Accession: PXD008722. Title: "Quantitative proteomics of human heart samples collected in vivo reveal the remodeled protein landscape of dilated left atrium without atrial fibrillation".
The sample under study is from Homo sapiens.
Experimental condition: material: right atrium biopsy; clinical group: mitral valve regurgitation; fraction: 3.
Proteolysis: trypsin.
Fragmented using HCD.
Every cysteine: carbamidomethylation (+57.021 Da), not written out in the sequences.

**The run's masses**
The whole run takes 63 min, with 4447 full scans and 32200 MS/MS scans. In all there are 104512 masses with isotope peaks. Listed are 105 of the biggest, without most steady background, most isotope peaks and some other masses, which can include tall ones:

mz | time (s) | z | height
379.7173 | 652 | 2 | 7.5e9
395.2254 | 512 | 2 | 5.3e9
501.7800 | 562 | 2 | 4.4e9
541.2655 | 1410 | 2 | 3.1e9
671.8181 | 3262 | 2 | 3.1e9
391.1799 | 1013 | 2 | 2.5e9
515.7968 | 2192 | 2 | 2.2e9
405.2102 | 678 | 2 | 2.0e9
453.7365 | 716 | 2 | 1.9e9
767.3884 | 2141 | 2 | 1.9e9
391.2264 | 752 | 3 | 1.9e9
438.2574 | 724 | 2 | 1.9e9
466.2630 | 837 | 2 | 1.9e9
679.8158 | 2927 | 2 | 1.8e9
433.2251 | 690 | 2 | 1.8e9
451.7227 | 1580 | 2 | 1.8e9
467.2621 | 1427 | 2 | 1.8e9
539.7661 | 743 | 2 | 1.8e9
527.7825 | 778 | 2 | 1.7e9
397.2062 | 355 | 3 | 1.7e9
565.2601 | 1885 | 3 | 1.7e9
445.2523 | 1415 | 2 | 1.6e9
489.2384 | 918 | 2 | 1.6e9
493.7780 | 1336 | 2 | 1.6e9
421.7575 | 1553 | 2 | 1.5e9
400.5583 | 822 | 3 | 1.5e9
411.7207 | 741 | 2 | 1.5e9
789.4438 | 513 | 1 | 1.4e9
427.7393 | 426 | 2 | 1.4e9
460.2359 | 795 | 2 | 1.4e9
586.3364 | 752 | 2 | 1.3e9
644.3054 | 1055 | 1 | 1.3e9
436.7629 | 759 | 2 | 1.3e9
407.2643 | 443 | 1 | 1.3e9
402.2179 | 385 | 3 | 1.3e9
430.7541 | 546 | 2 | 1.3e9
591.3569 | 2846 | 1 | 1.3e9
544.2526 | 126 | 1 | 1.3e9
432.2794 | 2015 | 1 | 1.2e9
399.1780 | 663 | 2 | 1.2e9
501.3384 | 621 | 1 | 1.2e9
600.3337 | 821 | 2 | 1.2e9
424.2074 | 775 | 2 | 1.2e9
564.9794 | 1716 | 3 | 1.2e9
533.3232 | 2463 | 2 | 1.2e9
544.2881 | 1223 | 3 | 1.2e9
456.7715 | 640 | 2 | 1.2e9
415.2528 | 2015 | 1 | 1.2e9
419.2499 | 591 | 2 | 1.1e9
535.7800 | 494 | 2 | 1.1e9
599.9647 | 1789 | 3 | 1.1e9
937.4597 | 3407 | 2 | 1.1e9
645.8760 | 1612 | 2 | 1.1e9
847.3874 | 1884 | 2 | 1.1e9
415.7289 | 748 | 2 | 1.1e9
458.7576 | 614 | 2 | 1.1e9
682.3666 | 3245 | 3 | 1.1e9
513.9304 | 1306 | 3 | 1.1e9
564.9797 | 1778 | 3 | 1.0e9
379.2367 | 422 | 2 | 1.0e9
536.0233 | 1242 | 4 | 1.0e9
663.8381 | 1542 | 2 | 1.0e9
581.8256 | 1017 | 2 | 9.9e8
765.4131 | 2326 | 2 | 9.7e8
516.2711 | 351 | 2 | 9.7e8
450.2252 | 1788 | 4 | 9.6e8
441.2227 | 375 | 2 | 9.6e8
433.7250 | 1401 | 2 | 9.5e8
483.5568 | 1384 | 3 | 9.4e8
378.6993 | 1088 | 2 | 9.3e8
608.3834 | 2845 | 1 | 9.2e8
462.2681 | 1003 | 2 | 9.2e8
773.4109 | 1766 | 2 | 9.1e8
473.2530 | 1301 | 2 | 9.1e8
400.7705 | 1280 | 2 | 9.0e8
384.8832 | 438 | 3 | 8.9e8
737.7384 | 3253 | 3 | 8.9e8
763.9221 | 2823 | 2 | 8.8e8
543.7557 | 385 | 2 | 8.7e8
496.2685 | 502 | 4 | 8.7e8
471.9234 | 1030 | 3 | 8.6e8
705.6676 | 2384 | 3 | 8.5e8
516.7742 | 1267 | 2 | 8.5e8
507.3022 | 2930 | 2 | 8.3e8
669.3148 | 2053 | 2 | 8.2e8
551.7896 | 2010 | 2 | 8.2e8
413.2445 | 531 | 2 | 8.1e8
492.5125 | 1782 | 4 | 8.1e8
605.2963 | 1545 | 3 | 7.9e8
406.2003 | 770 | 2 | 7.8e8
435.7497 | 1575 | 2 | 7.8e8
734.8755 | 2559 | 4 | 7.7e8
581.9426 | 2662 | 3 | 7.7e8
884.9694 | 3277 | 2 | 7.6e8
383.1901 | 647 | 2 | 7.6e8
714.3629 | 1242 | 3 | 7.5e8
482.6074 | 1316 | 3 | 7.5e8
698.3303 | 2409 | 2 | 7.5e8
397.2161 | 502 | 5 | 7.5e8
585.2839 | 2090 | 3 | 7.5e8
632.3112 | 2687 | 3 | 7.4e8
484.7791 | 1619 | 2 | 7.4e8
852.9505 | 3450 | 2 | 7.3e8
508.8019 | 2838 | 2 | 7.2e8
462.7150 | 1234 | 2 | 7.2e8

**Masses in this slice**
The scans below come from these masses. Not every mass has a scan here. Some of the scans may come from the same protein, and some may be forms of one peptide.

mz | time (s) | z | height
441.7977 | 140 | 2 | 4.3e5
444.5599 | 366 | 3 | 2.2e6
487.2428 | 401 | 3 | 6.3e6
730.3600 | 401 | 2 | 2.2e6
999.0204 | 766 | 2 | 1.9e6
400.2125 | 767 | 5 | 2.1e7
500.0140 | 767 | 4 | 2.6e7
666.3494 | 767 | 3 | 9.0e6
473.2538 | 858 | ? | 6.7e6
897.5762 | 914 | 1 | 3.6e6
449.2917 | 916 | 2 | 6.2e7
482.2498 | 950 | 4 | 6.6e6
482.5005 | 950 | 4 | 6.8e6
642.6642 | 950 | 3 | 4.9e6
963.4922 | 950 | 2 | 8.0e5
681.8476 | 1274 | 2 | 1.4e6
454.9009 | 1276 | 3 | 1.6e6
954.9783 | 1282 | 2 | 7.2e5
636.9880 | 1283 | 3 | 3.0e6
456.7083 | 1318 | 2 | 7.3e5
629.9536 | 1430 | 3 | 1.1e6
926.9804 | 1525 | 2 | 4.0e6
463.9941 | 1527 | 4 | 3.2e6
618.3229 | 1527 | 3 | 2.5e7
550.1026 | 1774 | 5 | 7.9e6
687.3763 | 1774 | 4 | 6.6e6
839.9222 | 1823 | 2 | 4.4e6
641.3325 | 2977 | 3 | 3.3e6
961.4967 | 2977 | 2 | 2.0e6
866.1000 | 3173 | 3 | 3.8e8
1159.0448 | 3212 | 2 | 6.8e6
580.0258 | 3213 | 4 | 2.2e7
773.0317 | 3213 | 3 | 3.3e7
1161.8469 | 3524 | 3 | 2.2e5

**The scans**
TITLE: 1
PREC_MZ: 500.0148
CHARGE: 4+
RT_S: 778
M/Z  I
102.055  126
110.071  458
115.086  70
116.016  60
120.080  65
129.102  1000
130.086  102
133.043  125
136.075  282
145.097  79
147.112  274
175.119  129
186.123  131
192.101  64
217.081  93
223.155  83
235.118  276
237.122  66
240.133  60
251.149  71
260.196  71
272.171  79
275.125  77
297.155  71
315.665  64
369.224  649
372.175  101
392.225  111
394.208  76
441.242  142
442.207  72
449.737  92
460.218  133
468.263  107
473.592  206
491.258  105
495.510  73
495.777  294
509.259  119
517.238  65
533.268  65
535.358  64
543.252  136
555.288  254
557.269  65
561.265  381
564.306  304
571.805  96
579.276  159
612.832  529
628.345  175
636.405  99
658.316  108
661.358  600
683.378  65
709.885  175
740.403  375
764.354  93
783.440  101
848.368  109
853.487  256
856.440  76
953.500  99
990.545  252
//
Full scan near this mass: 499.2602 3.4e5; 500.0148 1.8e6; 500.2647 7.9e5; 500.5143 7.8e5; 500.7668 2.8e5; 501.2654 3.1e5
Peak assignments: 272.171 = y2 +RP, 369.224 = y3 +P, 555.288 = y5 +GE, 683.378 = y6 +K, 740.403 = y7 +G, 853.487 = y8 +I, 990.545 = y9 +H, 495.777 = y9 2+, 564.306 = y10 2+ +H, 612.832 = y11 2+ +P, 661.358 = y12 2+ +P, 441.242 = y12 3+, 709.885 = y13 2+ +P, 473.592 = y13 3+, 579.276 = b5, 297.155 = b3-H2O, 460.218 = b4-H2O, 561.265 = b5-H2O, 658.316 = b6-H2O, 102.055 = a1, 495.510 = precursor-H2O 4+, 186.123 = int(GK), 223.155 = int(HI-CO), 235.118 = int(PH), 251.149 = int(HI), 275.125 = int(HH), 372.175 = int(PHH), 110.071 = imm(H), 136.075 = imm(Y)
Peptide matches: {"EGKYTPPPHHIGKGEPRP": "very strong, 99%"}
Protein: NADH dehydrogenase [ubiquinone] iron-sulfur protein 5 (NDUFS5, O43920)

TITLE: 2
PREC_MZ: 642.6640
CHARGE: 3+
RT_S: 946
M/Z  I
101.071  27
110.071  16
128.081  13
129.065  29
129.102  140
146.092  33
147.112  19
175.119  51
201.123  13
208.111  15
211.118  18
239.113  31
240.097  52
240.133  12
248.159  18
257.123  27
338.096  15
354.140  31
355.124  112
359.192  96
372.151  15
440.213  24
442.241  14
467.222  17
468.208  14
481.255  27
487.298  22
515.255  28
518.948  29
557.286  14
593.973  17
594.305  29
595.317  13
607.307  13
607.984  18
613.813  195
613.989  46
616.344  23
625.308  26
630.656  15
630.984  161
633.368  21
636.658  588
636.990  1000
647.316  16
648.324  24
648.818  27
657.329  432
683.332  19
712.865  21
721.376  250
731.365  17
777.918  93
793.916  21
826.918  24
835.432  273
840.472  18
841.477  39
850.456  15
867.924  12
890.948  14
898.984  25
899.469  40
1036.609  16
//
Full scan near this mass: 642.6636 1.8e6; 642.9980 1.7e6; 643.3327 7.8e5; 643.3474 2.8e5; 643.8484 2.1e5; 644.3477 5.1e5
Peak assignments: 175.119 = y1 +R, 487.298 = y5, 616.344 = y6 +E, 731.365 = y7 +D, 613.813 = y11 2+, 657.329 = y12 2+ +S, 721.376 = y13 2+ +K, 777.918 = y14 2+ +L, 518.948 = y14 3+, 835.432 = y15 2+ +D, 557.286 = y15 3+, 899.469 = y16 2+ +Q, 257.123 = b2 +QQ, 372.151 = b3 +D, 648.324 = y12-H2O 2+, 648.818 = y12-NH3 2+, 712.865 = y13-NH3 2+, 826.918 = y15-NH3 2+, 890.948 = y16-NH3 2+, 239.113 = b2-H2O, 240.097 = b2-NH3, 354.140 = b3-H2O, 355.124 = b3-NH3, 467.222 = b4-H2O, 468.208 = b4-NH3, 595.317 = b5-H2O, 683.332 = b6-NH3, 647.316 = b11-NH3 2+, 867.924 = b16-NH3 2+, 101.071 = a1, 636.658 = precursor-H2O 3+, 636.990 = precursor-NH3 3+, 129.065 = int(AG)
Peptide matches: {"QQDLKSPNQRDEIAGAR": "very strong, 99%"}
Protein: Catenin alpha-3 (CTNNA3, Q9UI47)

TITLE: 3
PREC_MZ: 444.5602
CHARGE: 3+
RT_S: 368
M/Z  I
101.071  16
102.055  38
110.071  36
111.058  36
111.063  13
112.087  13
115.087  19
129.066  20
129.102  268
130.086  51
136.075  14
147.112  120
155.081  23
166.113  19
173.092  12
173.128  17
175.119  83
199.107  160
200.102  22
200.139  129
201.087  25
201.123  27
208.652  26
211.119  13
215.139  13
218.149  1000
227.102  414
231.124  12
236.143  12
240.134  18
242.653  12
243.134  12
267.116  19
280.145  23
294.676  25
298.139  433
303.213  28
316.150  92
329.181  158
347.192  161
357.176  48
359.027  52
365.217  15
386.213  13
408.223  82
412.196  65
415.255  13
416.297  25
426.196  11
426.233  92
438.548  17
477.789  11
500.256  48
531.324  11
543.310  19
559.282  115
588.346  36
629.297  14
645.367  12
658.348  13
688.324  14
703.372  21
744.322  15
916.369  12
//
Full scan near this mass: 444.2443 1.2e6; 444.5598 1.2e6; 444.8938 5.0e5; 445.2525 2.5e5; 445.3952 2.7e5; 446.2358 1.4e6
Peak assignments: 175.119 = y1 +R, 303.213 = y2 +K, 416.297 = y3 +I, 208.652 = y3 2+, 531.324 = y4 +D, 588.346 = y5 +G, 294.676 = y5 2+, 703.372 = y6 +D, 386.213 = b4, 500.256 = b5 +N, 629.297 = b6 +E, 744.322 = b7 +D, 916.369 = b9 +GD, 200.139 = y3-NH3 2+, 211.119 = b2-NH3, 102.055 = imm(E), 112.087 = imm(R-NH3)
Peptide matches: {"ARASNEDGDIKR": "strong, 90%"}
Protein: SUMO-activating enzyme subunit 2 (UBA2, Q9UBT2)

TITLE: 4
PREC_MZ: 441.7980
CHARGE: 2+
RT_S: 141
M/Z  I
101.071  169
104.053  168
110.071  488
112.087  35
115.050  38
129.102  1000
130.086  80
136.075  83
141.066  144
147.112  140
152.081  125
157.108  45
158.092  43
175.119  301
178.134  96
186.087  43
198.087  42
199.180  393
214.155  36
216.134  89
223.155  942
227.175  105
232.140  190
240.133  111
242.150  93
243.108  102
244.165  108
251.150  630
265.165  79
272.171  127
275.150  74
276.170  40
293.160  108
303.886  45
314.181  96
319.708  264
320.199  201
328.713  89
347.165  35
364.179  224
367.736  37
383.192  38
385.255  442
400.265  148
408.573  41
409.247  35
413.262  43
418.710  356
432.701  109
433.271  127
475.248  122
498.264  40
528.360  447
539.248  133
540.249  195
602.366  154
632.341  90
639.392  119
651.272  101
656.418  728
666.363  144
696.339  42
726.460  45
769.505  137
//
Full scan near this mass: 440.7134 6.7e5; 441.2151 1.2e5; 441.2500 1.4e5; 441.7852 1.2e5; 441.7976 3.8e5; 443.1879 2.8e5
Peak assignments: 175.119 = y1 +R, 272.171 = y2 +P, 400.265 = y3 +K, 528.360 = y4 +K, 656.418 = y5 +Q, 328.713 = y5 2+, 769.505 = y6 +L, 385.255 = y6 2+, 227.175 = b2 +IL, 157.108 = y1-H2O, 158.092 = y1-NH3, 639.392 = y5-NH3, 320.199 = y5-NH3 2+, 199.180 = a2, 101.071 = imm(Q), 112.087 = imm(R-NH3)
Peptide matches: {"ILQKKPR": "very strong, 99%"}
Protein: Myopalladin (MYPN, Q86TC9) (or a close relative)

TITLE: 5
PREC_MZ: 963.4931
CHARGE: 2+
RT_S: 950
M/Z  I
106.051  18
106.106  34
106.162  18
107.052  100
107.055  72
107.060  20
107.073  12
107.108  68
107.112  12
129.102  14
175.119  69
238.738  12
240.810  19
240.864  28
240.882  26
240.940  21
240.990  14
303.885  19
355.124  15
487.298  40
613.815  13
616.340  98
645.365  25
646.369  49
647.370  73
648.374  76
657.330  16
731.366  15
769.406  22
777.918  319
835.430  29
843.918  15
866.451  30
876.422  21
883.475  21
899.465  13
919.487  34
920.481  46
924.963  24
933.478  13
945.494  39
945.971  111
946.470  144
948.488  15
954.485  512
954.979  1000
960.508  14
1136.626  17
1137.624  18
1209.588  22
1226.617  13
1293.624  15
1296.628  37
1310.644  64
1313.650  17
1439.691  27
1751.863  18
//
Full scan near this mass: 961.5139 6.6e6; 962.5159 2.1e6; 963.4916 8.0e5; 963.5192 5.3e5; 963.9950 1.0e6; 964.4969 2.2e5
The same neutral mass as scan 2, in a different charge state and at about the same time. The peaks in common include scan 2's y5, y6, y7, y11 2+, y12 2+, y14 2+, y15 2+ and y16 2+.
Peak assignments: 175.119 = y1 +R, 487.298 = y5, 616.340 = y6 +E, 731.366 = y7 +D, 1226.617 = y11, 613.815 = y11 2+, 1313.650 = y12 +S, 657.330 = y12 2+, 777.918 = y14 2+ +LK, 835.430 = y15 2+ +D, 899.465 = y16 2+ +Q, 1310.644 = b11, 1439.691 = b12 +E, 1751.863 = b16, 1209.588 = y11-NH3, 1296.628 = y12-NH3, 769.406 = y14-NH3 2+, 355.124 = b3-NH3, 1293.624 = b11-NH3, 954.485 = precursor-H2O 2+, 954.979 = precursor-NH3 2+
Peptide matches: {"QQDLKSPNQRDEIAGAR": "very strong, 99%"}
Protein: Catenin alpha-3 (CTNNA3, Q9UI47)

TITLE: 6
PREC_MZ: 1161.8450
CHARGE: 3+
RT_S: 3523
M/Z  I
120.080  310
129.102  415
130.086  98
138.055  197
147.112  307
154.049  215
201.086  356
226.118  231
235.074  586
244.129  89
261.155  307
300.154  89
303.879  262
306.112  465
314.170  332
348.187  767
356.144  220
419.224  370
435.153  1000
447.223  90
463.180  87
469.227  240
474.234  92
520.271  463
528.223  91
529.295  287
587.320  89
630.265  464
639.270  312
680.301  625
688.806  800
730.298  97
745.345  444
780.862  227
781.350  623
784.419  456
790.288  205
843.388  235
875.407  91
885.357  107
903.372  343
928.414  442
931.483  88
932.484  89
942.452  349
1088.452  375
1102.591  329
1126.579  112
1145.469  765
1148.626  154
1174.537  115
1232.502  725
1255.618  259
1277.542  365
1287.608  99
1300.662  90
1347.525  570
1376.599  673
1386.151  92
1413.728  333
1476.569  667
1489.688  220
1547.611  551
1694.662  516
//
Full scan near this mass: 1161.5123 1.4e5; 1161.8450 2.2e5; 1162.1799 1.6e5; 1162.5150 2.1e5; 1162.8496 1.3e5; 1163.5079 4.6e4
Peak assignments: 147.112 = y1 +K, 261.155 = y2 +N, 348.187 = y3 +S, 419.224 = y4 +A, 520.271 = y5 +T, 680.301 = y6 +C, 781.350 = y7 +T, 928.414 = y8 +F, 1088.452 = y9 +C, 1145.469 = y10 +G, 1232.502 = y11 +S, 1347.525 = y12 +D, 1476.569 = y13 +E, 1547.611 = y14 +A, 1694.662 = y15 +F, 235.074 = b2 +SM(ox), 306.112 = b3 +A, 435.153 = b4 +E, 790.288 = b7 +PEE, 903.372 = b8 +I, 1277.542 = b11 +CTL, 1376.599 = b12 +V, 1489.688 = b13 +I, 129.102 = y1-H2O, 130.086 = y1-NH3, 244.129 = y2-NH3, 885.357 = b8-H2O, 201.086 = int(AE), 300.154 = int(AEV), 314.170 = int(IAE), 356.144 = int(EPE), 447.223 = int(AEVF), 463.180 = int(FAED), 469.227 = int(PEEI), 474.234 = int(CTLV), 120.080 = imm(F)
Peptide matches: {"SM(ox)AEPEEICTLVIAEVFAEDSGCFTCTASNK picked at isotope +1": "very strong, 99%"}
Protein: Myopalladin (MYPN, Q86TC9)

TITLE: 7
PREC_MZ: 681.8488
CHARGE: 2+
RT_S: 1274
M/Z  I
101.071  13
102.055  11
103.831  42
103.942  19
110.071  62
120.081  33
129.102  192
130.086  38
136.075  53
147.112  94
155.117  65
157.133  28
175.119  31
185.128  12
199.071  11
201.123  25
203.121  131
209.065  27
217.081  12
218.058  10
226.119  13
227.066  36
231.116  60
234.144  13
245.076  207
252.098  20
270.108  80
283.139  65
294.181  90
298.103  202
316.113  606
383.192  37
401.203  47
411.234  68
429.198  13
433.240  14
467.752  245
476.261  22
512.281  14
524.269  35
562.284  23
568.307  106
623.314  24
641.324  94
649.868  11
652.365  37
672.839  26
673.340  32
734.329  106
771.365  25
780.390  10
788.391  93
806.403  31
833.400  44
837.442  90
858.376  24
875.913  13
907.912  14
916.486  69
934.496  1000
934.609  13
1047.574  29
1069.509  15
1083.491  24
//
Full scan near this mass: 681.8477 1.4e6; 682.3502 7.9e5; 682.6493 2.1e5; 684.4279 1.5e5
Peak assignments: 147.112 = y1 +K, 294.181 = y2 +F, 524.269 = y4 +TE, 652.365 = y5 +K, 837.442 = y7 +GQ, 934.496 = y8 +P, 467.752 = y8 2+, 1047.574 = y9 +L, 245.076 = b2 +ED, 316.113 = b3 +A, 429.198 = b4 +L, 1069.509 = b10, 129.102 = y1-H2O, 130.086 = y1-NH3, 916.486 = y8-H2O, 227.066 = b2-H2O, 298.103 = b3-H2O, 102.055 = a1, 217.081 = a2, 401.203 = a4, 672.839 = precursor-H2O 2+, 673.340 = precursor-NH3 2+, 157.133 = int(AL-CO), 185.128 = int(AL), 283.139 = int(PGQ), 411.234 = int(PGQK), 512.281 = int(PGQKT), 641.324 = int(PGQKTE), 101.071 = imm(Q), 120.081 = imm(F)
Peptide matches: {"EDALPGQKTEFK": "very strong, 99%"}
Protein: Basigin (BSG, P35613)

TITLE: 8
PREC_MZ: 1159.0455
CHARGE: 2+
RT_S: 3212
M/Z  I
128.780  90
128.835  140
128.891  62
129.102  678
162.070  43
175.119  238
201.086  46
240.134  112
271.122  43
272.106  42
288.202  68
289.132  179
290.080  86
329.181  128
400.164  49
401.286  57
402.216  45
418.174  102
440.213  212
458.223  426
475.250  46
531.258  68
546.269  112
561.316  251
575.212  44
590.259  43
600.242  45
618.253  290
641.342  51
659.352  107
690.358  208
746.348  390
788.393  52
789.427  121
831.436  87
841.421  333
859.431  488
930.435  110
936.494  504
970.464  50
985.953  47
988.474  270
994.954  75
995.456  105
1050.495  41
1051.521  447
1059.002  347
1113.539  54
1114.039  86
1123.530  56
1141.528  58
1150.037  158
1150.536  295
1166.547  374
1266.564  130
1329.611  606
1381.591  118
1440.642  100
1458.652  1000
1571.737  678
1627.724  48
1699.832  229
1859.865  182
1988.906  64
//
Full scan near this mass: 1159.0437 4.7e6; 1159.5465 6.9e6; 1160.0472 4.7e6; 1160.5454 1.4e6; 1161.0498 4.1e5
Peak assignments: 175.119 = y1 +R, 288.202 = y2 +L, 401.286 = y3 +L, 561.316 = y4 +C, 690.358 = y5 +E, 789.427 = y6 +V, 936.494 = y7 +F, 1051.521 = y8 +D, 1166.547 = y9 +D, 1329.611 = y10 +Y, 1458.652 = y11 +E, 1571.737 = y12 +I, 1699.832 = y13 +K, 1859.865 = y14 +C, 930.435 = y14 2+, 1988.906 = y15 +E, 994.954 = y15 2+, 1059.002 = y16 2+ +K, 1123.530 = y17 2+ +E, 201.086 = b2 +AE, 329.181 = b3 +K, 458.223 = b4 +E, 618.253 = b5 +C, 746.348 = b6 +K, 859.431 = b7 +I, 988.474 = b8 +E, 1266.564 = b10 +YD, 1381.591 = b11 +D, 1627.724 = b13 +FV, 1440.642 = y11-H2O, 985.953 = y15-H2O 2+, 1050.495 = y16-NH3 2+, 440.213 = b4-H2O, 600.242 = b5-H2O, 841.421 = b7-H2O, 970.464 = b8-H2O, 590.259 = a5, 831.436 = a7, 1150.037 = precursor-H2O 2+, 1150.536 = precursor-NH3 2+, 289.132 = int(CK), 290.080 = int(EC), 400.164 = int(KEC-H2O), 402.216 = int(CKI), 418.174 = int(KEC), 531.258 = int(ECKI), 546.269 = int(KECK), 995.456 = y15 2+ 13C
Peptide matches: {"AEKECKIEYDDFVECLLR": "very strong, 99%"}
Protein: NADH dehydrogenase [ubiquinone] iron-sulfur protein 5 (NDUFS5, O43920)

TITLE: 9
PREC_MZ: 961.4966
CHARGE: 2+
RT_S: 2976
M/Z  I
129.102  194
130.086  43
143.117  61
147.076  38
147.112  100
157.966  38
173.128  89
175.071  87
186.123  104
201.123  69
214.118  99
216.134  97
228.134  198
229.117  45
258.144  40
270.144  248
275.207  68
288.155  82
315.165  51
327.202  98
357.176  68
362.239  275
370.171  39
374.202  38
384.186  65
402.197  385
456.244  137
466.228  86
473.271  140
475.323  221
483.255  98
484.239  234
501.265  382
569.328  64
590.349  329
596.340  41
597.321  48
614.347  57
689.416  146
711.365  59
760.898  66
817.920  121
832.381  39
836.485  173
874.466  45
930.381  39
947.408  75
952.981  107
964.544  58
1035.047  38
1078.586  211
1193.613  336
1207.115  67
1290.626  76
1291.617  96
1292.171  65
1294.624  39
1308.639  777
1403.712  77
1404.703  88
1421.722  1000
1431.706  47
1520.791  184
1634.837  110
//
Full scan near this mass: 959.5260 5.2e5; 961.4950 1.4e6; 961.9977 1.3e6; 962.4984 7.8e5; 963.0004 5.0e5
Peak assignments: 147.112 = y1 +K, 275.207 = y2 +K, 362.239 = y3 +S, 475.323 = y4 +I, 590.349 = y5 +D, 689.416 = y6 +V, 836.485 = y7 +F, 964.544 = y8 +Q, 1078.586 = y9 +N, 1193.613 = y10 +D, 1308.639 = y11 +D, 1421.722 = y12 +L, 711.365 = y12 2+, 1520.791 = y13 +V, 760.898 = y13 2+, 1634.837 = y14 +N, 817.920 = y14 2+, 874.466 = y15 2+ +L, 175.071 = b2 +SS, 288.155 = b3 +L, 402.197 = b4 +N, 501.265 = b5 +V, 614.347 = b6 +L, 129.102 = y1-H2O, 130.086 = y1-NH3, 1290.626 = y11-H2O, 1291.617 = y11-NH3, 1403.712 = y12-H2O, 1404.703 = y12-NH3, 270.144 = b3-H2O, 384.186 = b4-H2O, 483.255 = b5-H2O, 484.239 = b5-NH3, 596.340 = b6-H2O, 147.076 = a2, 374.202 = a4, 473.271 = a5, 952.981 = precursor-NH3 2+, 173.128 = int(SL-CO), 186.123 = int(NV-CO), 201.123 = int(SL), 214.118 = int(NV), 216.134 = int(SK), 228.134 = int(LN), 229.117 = int(LD), 315.165 = int(SLN), 327.202 = int(LNV)
Peptide matches: {"SSLNVLDDNQFVDISKK": "very strong, 99%"}
Protein: Catenin alpha-3 (CTNNA3, Q9UI47)

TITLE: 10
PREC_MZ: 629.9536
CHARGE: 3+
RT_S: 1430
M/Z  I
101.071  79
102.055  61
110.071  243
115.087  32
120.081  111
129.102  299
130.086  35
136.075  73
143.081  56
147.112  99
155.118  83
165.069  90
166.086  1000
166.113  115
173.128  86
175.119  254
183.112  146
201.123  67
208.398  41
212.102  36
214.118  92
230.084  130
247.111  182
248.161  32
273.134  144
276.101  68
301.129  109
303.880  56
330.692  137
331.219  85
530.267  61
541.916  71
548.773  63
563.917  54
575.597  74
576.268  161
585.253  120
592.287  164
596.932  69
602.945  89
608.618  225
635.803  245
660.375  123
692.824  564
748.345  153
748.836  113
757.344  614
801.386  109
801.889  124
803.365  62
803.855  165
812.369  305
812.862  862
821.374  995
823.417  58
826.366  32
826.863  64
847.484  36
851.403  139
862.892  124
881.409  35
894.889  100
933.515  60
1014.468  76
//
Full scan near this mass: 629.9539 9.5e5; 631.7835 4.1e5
Peak assignments: 175.119 = y1 +R, 331.219 = y2 +R, 166.113 = y2 2+, 660.375 = y5 +LSE, 330.692 = y5 2+, 548.773 = y9 2+, 592.287 = y10 2+ +S, 635.803 = y11 2+ +S, 692.824 = y12 2+ +N, 757.344 = y13 2+ +E, 821.374 = y14 2+ +Q, 894.889 = y15 2+ +M(ox), 596.932 = y15 3+, 247.111 = b2 +VM(ox), 530.267 = y4-NH3, 748.345 = y13-H2O 2+, 748.836 = y13-NH3 2+, 812.369 = y14-H2O 2+, 812.862 = y14-NH3 2+, 862.892 = y15-CH4SO 2+, 183.112 = b2-CH4SO, 608.618 = precursor-CH4SO 3+, 173.128 = int(LS-CO), 201.123 = int(LS), 276.101 = int(M(ox)Q), 101.071 = imm(Q), 102.055 = imm(E), 120.081 = imm(F)
Peptide matches: {"VM(ox)QENSSSFSDLSERR": "very strong, 99%"}
Protein: Myopalladin (MYPN, Q86TC9)

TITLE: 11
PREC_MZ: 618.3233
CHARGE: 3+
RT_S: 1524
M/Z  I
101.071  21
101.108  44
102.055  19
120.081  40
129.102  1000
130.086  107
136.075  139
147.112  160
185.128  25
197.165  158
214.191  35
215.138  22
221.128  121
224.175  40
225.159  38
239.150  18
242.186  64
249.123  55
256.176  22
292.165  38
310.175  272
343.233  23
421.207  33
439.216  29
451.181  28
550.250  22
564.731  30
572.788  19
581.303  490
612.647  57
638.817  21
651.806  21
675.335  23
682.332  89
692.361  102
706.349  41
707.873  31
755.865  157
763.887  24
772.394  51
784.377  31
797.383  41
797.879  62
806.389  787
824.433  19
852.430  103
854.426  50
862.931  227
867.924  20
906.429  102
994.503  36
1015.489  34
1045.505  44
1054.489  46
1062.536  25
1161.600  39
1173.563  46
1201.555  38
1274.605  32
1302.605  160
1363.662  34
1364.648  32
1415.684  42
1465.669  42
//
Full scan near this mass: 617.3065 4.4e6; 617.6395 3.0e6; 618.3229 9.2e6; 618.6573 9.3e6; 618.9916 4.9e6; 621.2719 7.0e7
Peak assignments: 147.112 = y1 +K, 310.175 = y2 +Y, 439.216 = y3 +E, 906.429 = y7, 1062.536 = y8 +R, 1161.600 = y9 +V, 581.303 = y9 2+, 638.817 = y10 2+ +D, 1363.662 = y11 +S, 682.332 = y11 2+, 755.865 = y12 2+ +F, 806.389 = y13 2+ +T, 862.931 = y14 2+ +I, 242.186 = b2 +KI, 343.233 = b3 +T, 692.361 = b6 +FSD, 707.873 = b12 2+, 772.394 = b13 2+ +E, 129.102 = y1-H2O, 130.086 = y1-NH3, 292.165 = y2-H2O, 421.207 = y3-H2O, 550.250 = y4-NH3, 1045.505 = y8-NH3, 572.788 = y9-NH3 2+, 797.383 = y13-H2O 2+, 797.879 = y13-NH3 2+, 854.426 = y14-NH3 2+, 224.175 = b2-H2O, 225.159 = b2-NH3, 675.335 = b6-NH3, 763.887 = b13-NH3 2+, 101.108 = a1, 214.191 = a2, 612.647 = precursor-NH3 3+, 215.138 = int(IT), 221.128 = int(TF-CO), 249.123 = int(TF), 256.176 = int(VR), 451.181 = int(TFSD), 101.071 = imm(Q), 102.055 = imm(E), 120.081 = imm(F), 136.075 = imm(Y)
Peptide matches: {"KITFSDVRPNQQEYK": "very strong, 99%"}
Protein: Myopalladin (MYPN, Q86TC9)

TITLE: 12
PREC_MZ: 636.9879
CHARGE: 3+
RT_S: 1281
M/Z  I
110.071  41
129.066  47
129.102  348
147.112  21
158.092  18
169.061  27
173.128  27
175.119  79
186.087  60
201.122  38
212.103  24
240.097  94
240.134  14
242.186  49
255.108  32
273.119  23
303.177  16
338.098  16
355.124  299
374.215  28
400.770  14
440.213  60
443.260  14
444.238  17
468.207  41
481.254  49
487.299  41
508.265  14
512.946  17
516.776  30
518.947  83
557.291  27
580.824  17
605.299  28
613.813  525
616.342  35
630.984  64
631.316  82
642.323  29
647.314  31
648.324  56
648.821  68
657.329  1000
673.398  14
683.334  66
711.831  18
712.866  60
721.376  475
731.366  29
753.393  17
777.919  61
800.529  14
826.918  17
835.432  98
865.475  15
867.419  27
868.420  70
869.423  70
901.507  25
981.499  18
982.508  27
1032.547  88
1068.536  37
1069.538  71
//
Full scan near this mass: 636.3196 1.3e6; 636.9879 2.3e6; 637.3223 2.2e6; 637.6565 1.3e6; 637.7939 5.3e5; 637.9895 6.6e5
Compared with scan 2, the neutral mass is about 17.03 Da lighter. Recurring here: that scan's y7, y11 2+, y12 2+, y13 2+, y14 2+, y14 3+, y15 2+ and y15 3+. Shifted by that mass: that scan's b2 to 240.097, b3 to 355.124.
Peak assignments: 175.119 = y1 +R, 303.177 = y3 +GA, 374.215 = y4 +A, 487.299 = y5 +I, 616.342 = y6 +E, 731.366 = y7 +D, 444.238 = y8 2+ +R, 508.265 = y9 2+ +Q, 613.813 = y11 2+ +PN, 657.329 = y12 2+ +S, 721.376 = y13 2+ +K, 777.919 = y14 2+ +L, 518.947 = y14 3+, 835.432 = y15 2+ +D, 557.291 = y15 3+, 240.097 = b2 +(pyro)-QQ, 355.124 = b3 +D, 468.207 = b4 +L, 683.334 = b6 +KS, 647.314 = b11 2+, 711.831 = b12 2+ +E, 158.092 = y1-NH3, 605.299 = y11-NH3 2+, 648.324 = y12-H2O 2+, 648.821 = y12-NH3 2+, 712.866 = y13-NH3 2+, 826.918 = y15-NH3 2+, 338.098 = b3-NH3, 212.103 = a2, 440.213 = a4, 630.984 = precursor-H2O 3+, 631.316 = precursor-NH3 3+, 129.066 = int(AG), 242.186 = int(LK)
Peptide matches: {"(pyro)-QQDLKSPNQRDEIAGAR": "very strong, 99%"}
Protein: Catenin alpha-3 (CTNNA3, Q9UI47)

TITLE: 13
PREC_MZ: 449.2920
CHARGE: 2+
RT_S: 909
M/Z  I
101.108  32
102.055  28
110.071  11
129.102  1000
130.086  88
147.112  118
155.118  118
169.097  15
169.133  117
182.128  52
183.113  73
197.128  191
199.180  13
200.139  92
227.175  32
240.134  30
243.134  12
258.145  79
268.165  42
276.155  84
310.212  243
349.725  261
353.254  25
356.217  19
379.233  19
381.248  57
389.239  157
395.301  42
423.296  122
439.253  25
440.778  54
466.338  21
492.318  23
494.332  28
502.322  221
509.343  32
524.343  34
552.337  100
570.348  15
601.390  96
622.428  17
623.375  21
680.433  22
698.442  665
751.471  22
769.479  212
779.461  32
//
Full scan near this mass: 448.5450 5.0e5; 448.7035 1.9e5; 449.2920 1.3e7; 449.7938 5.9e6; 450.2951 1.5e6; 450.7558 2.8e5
Peak assignments: 147.112 = y1 +K, 276.155 = y2 +E, 389.239 = y3 +L, 502.322 = y4 +I, 601.390 = y5 +V, 698.442 = y6 +P, 349.725 = y6 2+, 769.479 = y7 +A, 200.139 = b2 +KA, 509.343 = b5 +PVI, 622.428 = b6 +L, 751.471 = b7 +E, 129.102 = y1-H2O, 130.086 = y1-NH3, 258.145 = y2-H2O, 680.433 = y6-H2O, 182.128 = b2-H2O, 183.113 = b2-NH3, 379.233 = b4-NH3, 492.318 = b5-NH3, 101.108 = a1, 440.778 = precursor-NH3 2+, 169.097 = int(AP), 169.133 = int(PV-CO), 197.128 = int(PV), 199.180 = int(IL-CO), 227.175 = int(IL), 243.134 = int(LE), 268.165 = int(APV), 310.212 = int(PVI), 356.217 = int(ILE), 381.248 = int(APVI), 423.296 = int(PVIL), 552.337 = int(PVILE), 102.055 = imm(E)
Peptide matches: {"KAPVILEK": "very strong, 99%"}
Protein: Myopalladin (MYPN, Q86TC9)

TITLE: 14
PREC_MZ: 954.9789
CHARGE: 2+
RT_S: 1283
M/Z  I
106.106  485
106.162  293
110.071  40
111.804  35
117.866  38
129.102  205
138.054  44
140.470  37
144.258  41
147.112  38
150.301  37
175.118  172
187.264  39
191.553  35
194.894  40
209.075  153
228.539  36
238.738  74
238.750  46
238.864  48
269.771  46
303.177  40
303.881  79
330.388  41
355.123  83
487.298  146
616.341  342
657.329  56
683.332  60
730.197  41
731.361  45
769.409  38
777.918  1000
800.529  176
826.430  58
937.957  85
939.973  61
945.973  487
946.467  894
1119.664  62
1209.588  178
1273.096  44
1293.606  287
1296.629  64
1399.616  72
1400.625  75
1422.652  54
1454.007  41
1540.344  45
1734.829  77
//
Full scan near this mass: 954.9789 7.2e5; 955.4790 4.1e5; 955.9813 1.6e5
The same neutral mass as scan 12, in a different charge state and at about the same time. Recurring here: that scan's b6, y1, y3, y5, y6, y7, y12 2+ and y14 2+.
Peak assignments: 175.118 = y1 +R, 303.177 = y3 +GA, 487.298 = y5 +IA, 616.341 = y6 +E, 731.361 = y7 +D, 657.329 = y12 2+, 777.918 = y14 2+ +LK, 355.123 = b3 +(pyro)-QQD, 683.332 = b6 +LKS, 1293.606 = b11, 1422.652 = b12 +E, 1734.829 = b16, 1209.588 = y11-NH3, 1296.629 = y12-NH3, 769.409 = y14-NH3 2+, 826.430 = y15-H2O 2+, 945.973 = precursor-H2O 2+, 946.467 = precursor-NH3 2+
Peptide matches: {"(pyro)-QQDLKSPNQRDEIAGAR": "very strong, 99%"}
Protein: Catenin alpha-3 (CTNNA3, Q9UI47)

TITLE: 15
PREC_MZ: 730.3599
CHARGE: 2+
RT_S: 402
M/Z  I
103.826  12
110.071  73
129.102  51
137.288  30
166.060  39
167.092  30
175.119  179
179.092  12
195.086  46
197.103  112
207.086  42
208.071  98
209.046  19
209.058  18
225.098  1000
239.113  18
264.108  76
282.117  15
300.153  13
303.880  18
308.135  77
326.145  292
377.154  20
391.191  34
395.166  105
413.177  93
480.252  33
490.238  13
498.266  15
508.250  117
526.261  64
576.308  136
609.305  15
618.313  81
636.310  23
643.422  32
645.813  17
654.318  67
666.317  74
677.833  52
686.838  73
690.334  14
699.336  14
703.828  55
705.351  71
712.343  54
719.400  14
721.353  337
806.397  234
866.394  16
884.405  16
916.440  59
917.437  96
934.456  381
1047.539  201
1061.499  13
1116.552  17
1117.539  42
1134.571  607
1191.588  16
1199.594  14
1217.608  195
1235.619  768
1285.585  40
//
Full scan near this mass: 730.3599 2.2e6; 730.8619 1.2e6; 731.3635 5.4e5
Peak assignments: 175.119 = y1 +R, 391.191 = y3 +TD, 576.308 = y5 +GK, 705.351 = y6 +E, 806.397 = y7 +T, 934.456 = y8 +Q, 1047.539 = y9 +I, 1134.571 = y10 +S, 1235.619 = y11 +T, 618.313 = y11 2+, 686.838 = y12 2+ +H, 225.098 = b2 +SH, 326.145 = b3 +T, 413.177 = b4 +S, 526.261 = b5 +I, 654.318 = b6 +Q, 884.405 = b8 +TE, 916.440 = y8-H2O, 917.437 = y8-NH3, 1116.552 = y10-H2O, 1117.539 = y10-NH3, 1217.608 = y11-H2O, 609.305 = y11-H2O 2+, 677.833 = y12-H2O 2+, 207.086 = b2-H2O, 308.135 = b3-H2O, 395.166 = b4-H2O, 508.250 = b5-H2O, 636.310 = b6-H2O, 866.394 = b8-H2O, 197.103 = a2, 498.266 = a5, 721.353 = precursor-H2O 2+, 239.113 = int(HT), 110.071 = imm(H)
Peptide matches: {"SHTSIQTEGKTDR": "very strong, 99%"}
Protein: Catenin alpha-3 (CTNNA3, Q9UI47)

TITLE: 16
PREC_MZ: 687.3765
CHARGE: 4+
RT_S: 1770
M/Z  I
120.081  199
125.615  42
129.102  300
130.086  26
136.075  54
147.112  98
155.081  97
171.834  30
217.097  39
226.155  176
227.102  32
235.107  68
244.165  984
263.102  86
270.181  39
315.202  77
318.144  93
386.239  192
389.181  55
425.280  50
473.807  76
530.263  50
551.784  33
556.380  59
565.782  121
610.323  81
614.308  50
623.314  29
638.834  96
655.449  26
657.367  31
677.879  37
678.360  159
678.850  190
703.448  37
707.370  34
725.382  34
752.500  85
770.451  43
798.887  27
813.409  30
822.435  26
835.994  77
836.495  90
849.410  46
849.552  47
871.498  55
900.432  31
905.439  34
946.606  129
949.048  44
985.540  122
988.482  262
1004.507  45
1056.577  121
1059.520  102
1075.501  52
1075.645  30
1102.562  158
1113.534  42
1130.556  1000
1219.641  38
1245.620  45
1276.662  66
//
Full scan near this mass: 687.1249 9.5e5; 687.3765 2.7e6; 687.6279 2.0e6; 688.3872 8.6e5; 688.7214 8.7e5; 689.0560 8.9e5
Peak assignments: 147.112 = y1 +K, 244.165 = y2 +P, 556.380 = y5 +LAK, 655.449 = y6 +V, 752.500 = y7 +P, 849.552 = y8 +P, 425.280 = y8 2+, 946.606 = y9 +P, 473.807 = y9 2+, 1075.645 = y10 +E, 835.994 = y16 2+, 949.048 = y18 2+ +PE, 263.102 = b2 +FN(deam), 849.410 = b8, 1075.501 = b10 +PE, 129.102 = y1-H2O, 130.086 = y1-NH3, 226.155 = y2-H2O, 270.181 = y5-NH3 2+, 988.482 = b19-H2O 2+, 235.107 = a2, 120.081 = imm(F), 836.495 = y16 2+ 13C
Peptide matches: {"FN(deam)GQATKTPEPSSPVKEPPPVLAKPK picked at isotope +1": "strong, 90%"}
Protein: Myopalladin (MYPN, Q86TC9)

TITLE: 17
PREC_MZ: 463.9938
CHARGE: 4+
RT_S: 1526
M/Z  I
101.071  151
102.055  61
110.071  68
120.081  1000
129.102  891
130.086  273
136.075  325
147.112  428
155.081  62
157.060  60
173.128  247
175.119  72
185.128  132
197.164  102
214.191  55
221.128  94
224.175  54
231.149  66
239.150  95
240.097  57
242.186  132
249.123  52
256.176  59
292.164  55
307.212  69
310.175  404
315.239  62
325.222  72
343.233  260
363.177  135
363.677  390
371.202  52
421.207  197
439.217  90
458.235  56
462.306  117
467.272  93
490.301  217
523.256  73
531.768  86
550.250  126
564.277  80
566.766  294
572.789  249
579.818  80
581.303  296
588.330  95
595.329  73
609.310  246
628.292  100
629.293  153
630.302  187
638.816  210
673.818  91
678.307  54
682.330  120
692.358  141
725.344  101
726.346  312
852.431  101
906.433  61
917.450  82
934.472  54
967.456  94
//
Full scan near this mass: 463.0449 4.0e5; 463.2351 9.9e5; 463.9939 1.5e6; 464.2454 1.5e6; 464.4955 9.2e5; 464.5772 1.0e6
Same neutral mass as scan 11, at another charge and at about the same time. Recurring here: scan 11's b6, y1, y2, y3, y7, y9 2+, y10 2+ and y11 2+.
Peak assignments: 147.112 = y1 +K, 310.175 = y2 +Y, 439.217 = y3 +E, 906.433 = y7, 531.768 = y8 2+ +R, 581.303 = y9 2+ +V, 638.816 = y10 2+ +D, 682.330 = y11 2+ +S, 242.186 = b2 +KI, 343.233 = b3 +T, 490.301 = b4 +F, 692.358 = b6 +SD, 579.818 = b10 2+, 129.102 = y1-H2O, 130.086 = y1-NH3, 292.164 = y2-H2O, 421.207 = y3-H2O, 550.250 = y4-NH3, 678.307 = y5-NH3, 523.256 = y8-NH3 2+, 572.789 = y9-NH3 2+, 630.302 = y10-NH3 2+, 673.818 = y11-NH3 2+, 224.175 = b2-H2O, 325.222 = b3-H2O, 214.191 = a2, 315.239 = a3, 462.306 = a4, 221.128 = int(TF-CO), 249.123 = int(TF), 256.176 = int(VR), 371.202 = int(DVR), 458.235 = int(SDVR), 467.272 = int(VRPN), 101.071 = imm(Q), 102.055 = imm(E), 120.081 = imm(F), 136.075 = imm(Y)
Peptide matches: {"KITFSDVRPNQQEYK": "very strong, 99%"}
Protein: Myopalladin (MYPN, Q86TC9)

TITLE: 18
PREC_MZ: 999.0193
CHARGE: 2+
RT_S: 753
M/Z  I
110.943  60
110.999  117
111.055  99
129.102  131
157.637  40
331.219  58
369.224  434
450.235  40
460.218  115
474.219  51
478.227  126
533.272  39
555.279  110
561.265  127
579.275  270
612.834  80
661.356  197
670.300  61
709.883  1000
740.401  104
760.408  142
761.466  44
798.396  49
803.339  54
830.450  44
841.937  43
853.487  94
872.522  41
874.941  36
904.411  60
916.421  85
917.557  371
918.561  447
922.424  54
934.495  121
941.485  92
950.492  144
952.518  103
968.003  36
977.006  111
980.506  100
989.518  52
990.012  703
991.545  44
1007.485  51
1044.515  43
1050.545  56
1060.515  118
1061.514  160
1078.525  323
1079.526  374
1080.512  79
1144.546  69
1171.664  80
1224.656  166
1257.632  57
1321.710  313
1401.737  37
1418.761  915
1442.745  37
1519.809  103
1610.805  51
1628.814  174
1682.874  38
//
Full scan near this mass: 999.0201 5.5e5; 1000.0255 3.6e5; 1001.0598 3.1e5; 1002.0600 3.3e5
The same neutral mass as scan 1, in a different charge state and at about the same time. Shared peaks include that scan's b5, y3, y7, y8, y11 2+, y12 2+ and y13 2+.
Peak assignments: 369.224 = y3 +PRP, 740.401 = y7, 853.487 = y8 +I, 1224.656 = y11 +PHH, 612.834 = y11 2+, 1321.710 = y12 +P, 661.356 = y12 2+, 1418.761 = y13 +P, 709.883 = y13 2+, 1519.809 = y14 +T, 760.408 = y14 2+, 1682.874 = y15 +Y, 841.937 = y15 2+, 934.495 = y17 2+ +GK, 478.227 = b4, 579.275 = b5 +T, 1007.485 = b9, 1144.546 = b10 +H, 1257.632 = b11 +I, 1442.745 = b13 +GK, 1628.814 = b15 +GE, 941.485 = b17 2+ +PR, 1401.737 = y13-NH3, 460.218 = b4-H2O, 561.265 = b5-H2O, 1610.805 = b15-H2O, 450.235 = a4, 990.012 = precursor-H2O 2+
Peptide matches: {"EGKYTPPPHHIGKGEPRP": "very strong, 99%"}
Protein: NADH dehydrogenase [ubiquinone] iron-sulfur protein 5 (NDUFS5, O43920)

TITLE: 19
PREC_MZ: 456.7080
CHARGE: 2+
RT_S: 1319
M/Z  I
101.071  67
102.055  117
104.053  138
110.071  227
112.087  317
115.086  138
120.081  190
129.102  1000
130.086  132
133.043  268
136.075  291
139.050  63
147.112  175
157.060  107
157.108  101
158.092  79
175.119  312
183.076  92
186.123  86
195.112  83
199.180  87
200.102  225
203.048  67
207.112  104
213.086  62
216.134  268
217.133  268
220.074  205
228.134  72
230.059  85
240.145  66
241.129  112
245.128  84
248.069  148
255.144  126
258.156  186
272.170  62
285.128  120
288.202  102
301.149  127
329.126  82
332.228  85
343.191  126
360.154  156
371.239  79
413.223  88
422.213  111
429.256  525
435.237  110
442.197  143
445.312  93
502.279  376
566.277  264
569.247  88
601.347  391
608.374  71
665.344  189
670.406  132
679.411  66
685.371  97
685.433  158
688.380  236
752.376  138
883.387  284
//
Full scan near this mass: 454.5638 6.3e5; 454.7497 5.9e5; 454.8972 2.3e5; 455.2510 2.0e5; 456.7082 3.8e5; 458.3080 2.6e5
Peak assignments: 175.119 = y1 +R, 288.202 = y2 +I, 435.237 = y3 +M(ox), 566.277 = y4 +M, 665.344 = y5 +V, 752.376 = y6 +S, 248.069 = b2 +CS, 157.108 = y1-H2O, 158.092 = y1-NH3, 371.239 = y3-CH4SO, 502.279 = y4-CH4SO, 601.347 = y5-CH4SO, 688.380 = y6-CH4SO, 230.059 = b2-H2O, 329.126 = b3-H2O, 133.043 = a1, 220.074 = a2, 104.053 = imm(M), 112.087 = imm(R-NH3)
Peptide matches: {"CSVMM(ox)IR": "strong, 95%"}
Protein: Catenin alpha-3 (CTNNA3, Q9UI47)

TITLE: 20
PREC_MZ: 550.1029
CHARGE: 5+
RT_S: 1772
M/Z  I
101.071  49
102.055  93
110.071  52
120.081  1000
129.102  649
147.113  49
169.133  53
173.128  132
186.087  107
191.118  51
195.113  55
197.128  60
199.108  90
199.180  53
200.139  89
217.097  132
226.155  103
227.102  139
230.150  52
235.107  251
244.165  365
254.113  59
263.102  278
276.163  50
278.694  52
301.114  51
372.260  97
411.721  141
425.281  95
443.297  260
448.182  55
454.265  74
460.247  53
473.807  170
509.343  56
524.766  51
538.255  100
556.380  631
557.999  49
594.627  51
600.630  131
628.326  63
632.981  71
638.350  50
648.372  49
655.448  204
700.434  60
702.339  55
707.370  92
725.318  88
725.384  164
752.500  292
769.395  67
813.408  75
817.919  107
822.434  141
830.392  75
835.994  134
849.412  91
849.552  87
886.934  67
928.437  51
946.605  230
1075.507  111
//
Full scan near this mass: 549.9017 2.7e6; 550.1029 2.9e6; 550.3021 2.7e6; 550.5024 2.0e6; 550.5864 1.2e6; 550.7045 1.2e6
Peak assignments: 147.113 = y1 +K, 244.165 = y2 +P, 372.260 = y3 +K, 443.297 = y4 +A, 556.380 = y5 +L, 278.694 = y5 2+, 655.448 = y6 +V, 752.500 = y7 +P, 849.552 = y8 +P, 425.281 = y8 2+, 946.605 = y9 +P, 473.807 = y9 2+, 700.434 = y13 2+, 835.994 = y16 2+ +PSS, 263.102 = b2 +FN(deam), 448.182 = b4 +GQ, 849.412 = b8, 1075.507 = b10 +PE, 538.255 = b10 2+, 600.630 = b17 3+, 632.981 = b18 3+ +P, 129.102 = y1-H2O, 226.155 = y2-H2O, 235.107 = a2, 169.133 = int(PV-CO), 186.087 = int(GQ), 195.113 = int(PP), 197.128 = int(PV), 199.108 = int(TP), 200.139 = int(AK), 227.102 = int(PE), 230.150 = int(TK), 301.114 = int(N(deam)GQ), 454.265 = int(PVKE), 509.343 = int(PVLAK), 648.372 = int(PVKEPP), 101.071 = imm(Q), 102.055 = imm(E), 120.081 = imm(F)
Peptide matches: {"FN(deam)GQATKTPEPSSPVKEPPPVLAKPK picked at isotope +1": "strong, 90%"}
Protein: Myopalladin (MYPN, Q86TC9)

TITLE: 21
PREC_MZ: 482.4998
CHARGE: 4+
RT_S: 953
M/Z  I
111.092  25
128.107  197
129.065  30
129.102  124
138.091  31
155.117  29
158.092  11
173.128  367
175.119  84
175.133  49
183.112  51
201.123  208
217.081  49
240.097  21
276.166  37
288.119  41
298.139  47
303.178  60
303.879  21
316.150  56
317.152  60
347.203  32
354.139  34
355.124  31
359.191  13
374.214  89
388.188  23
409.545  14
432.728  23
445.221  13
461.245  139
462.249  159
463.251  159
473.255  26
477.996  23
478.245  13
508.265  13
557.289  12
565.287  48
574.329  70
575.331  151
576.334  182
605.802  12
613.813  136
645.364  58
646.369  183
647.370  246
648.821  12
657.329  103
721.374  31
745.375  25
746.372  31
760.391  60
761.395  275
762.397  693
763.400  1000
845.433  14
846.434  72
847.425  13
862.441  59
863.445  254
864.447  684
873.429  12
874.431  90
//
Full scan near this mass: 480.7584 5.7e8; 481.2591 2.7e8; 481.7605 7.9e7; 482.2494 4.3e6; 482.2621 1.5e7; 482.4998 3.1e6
Peak assignments: 175.119 = y1 +R, 303.178 = y3 +GA, 374.214 = y4 +A, 508.265 = y9 2+, 565.287 = y10 2+ +N, 613.813 = y11 2+ +P, 409.545 = y11 3+, 657.329 = y12 2+ +S, 721.374 = y13 2+ +K, 557.289 = y15 3+ +DL, 158.092 = y1-NH3, 648.821 = y12-NH3 2+, 240.097 = b2-NH3, 354.139 = b3-H2O, 355.124 = b3-NH3, 477.996 = precursor-NH3 4+, 478.245 = precursor-NH3 4+ 13C
Peptide matches: {"QQDLKSPNQRDEIAGAR picked at isotope +1": "strong, 90%"}
Protein: Catenin alpha-3 (CTNNA3, Q9UI47)

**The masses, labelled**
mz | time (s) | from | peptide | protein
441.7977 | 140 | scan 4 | ILQKKPR | MYPN (or a close relative)
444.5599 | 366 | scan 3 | ARASNEDGDIKR | UBA2
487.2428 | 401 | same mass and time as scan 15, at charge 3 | SHTSIQTEGKTDR | CTNNA3
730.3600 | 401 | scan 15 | SHTSIQTEGKTDR | CTNNA3
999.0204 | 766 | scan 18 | EGKYTPPPHHIGKGEPRP | NDUFS5
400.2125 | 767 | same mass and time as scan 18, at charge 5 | EGKYTPPPHHIGKGEPRP | NDUFS5
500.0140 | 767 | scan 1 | EGKYTPPPHHIGKGEPRP | NDUFS5
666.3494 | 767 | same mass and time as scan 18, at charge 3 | EGKYTPPPHHIGKGEPRP | NDUFS5
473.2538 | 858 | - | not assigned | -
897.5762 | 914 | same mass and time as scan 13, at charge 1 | KAPVILEK | MYPN
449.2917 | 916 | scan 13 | KAPVILEK | MYPN
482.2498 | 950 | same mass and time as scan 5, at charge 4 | QQDLKSPNQRDEIAGAR | CTNNA3
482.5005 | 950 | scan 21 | QQDLKSPNQRDEIAGAR picked at isotope +1 | CTNNA3
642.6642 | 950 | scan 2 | QQDLKSPNQRDEIAGAR | CTNNA3
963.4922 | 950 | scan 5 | QQDLKSPNQRDEIAGAR | CTNNA3
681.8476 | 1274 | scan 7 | EDALPGQKTEFK | BSG
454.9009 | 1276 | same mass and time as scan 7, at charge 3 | EDALPGQKTEFK | BSG
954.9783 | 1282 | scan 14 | (pyro)-QQDLKSPNQRDEIAGAR | CTNNA3
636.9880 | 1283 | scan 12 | (pyro)-QQDLKSPNQRDEIAGAR | CTNNA3
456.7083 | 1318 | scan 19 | CSVMM(ox)IR | CTNNA3
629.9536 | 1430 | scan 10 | VM(ox)QENSSSFSDLSERR | MYPN
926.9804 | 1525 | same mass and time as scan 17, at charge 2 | KITFSDVRPNQQEYK | MYPN
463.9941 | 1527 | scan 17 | KITFSDVRPNQQEYK | MYPN
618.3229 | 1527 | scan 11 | KITFSDVRPNQQEYK | MYPN
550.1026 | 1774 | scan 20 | FN(deam)GQATKTPEPSSPVKEPPPVLAKPK picked at isotope +1 | MYPN
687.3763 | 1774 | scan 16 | FN(deam)GQATKTPEPSSPVKEPPPVLAKPK picked at isotope +1 | MYPN
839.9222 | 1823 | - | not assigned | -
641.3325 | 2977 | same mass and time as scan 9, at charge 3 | SSLNVLDDNQFVDISKK | CTNNA3
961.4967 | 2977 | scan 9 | SSLNVLDDNQFVDISKK | CTNNA3
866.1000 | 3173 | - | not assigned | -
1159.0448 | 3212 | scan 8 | AEKECKIEYDDFVECLLR | NDUFS5
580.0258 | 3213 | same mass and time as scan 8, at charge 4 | AEKECKIEYDDFVECLLR | NDUFS5
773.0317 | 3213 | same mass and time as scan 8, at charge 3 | AEKECKIEYDDFVECLLR | NDUFS5
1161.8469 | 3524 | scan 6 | SM(ox)AEPEEICTLVIAEVFAEDSGCFTCTASNK picked at isotope +1 | MYPN

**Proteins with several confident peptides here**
- Scans 1, 8 and 18: 2 peptides of NADH dehydrogenase [ubiquinone] iron-sulfur protein 5 (NDUFS5, O43920). These scans cover residues 52-69 and 89-106 of its 106 residues.
- Scans 2, 5, 9, 12, 14, 15, 19 and 21: 4 peptides of Catenin alpha-3 (CTNNA3, Q9UI47). These scans cover residues 192-208, 596-612, 622-628 and 647-659 of its 895 residues.
- Scans 4, 6, 10, 11, 13, 16, 17 and 20: 6 peptides of Myopalladin (MYPN, Q86TC9). These scans cover residues 191-206, 483-520, 632-657, 890-904 and 1170-1177 of its 1320 residues. 1 of the peptides could also come from a close relative.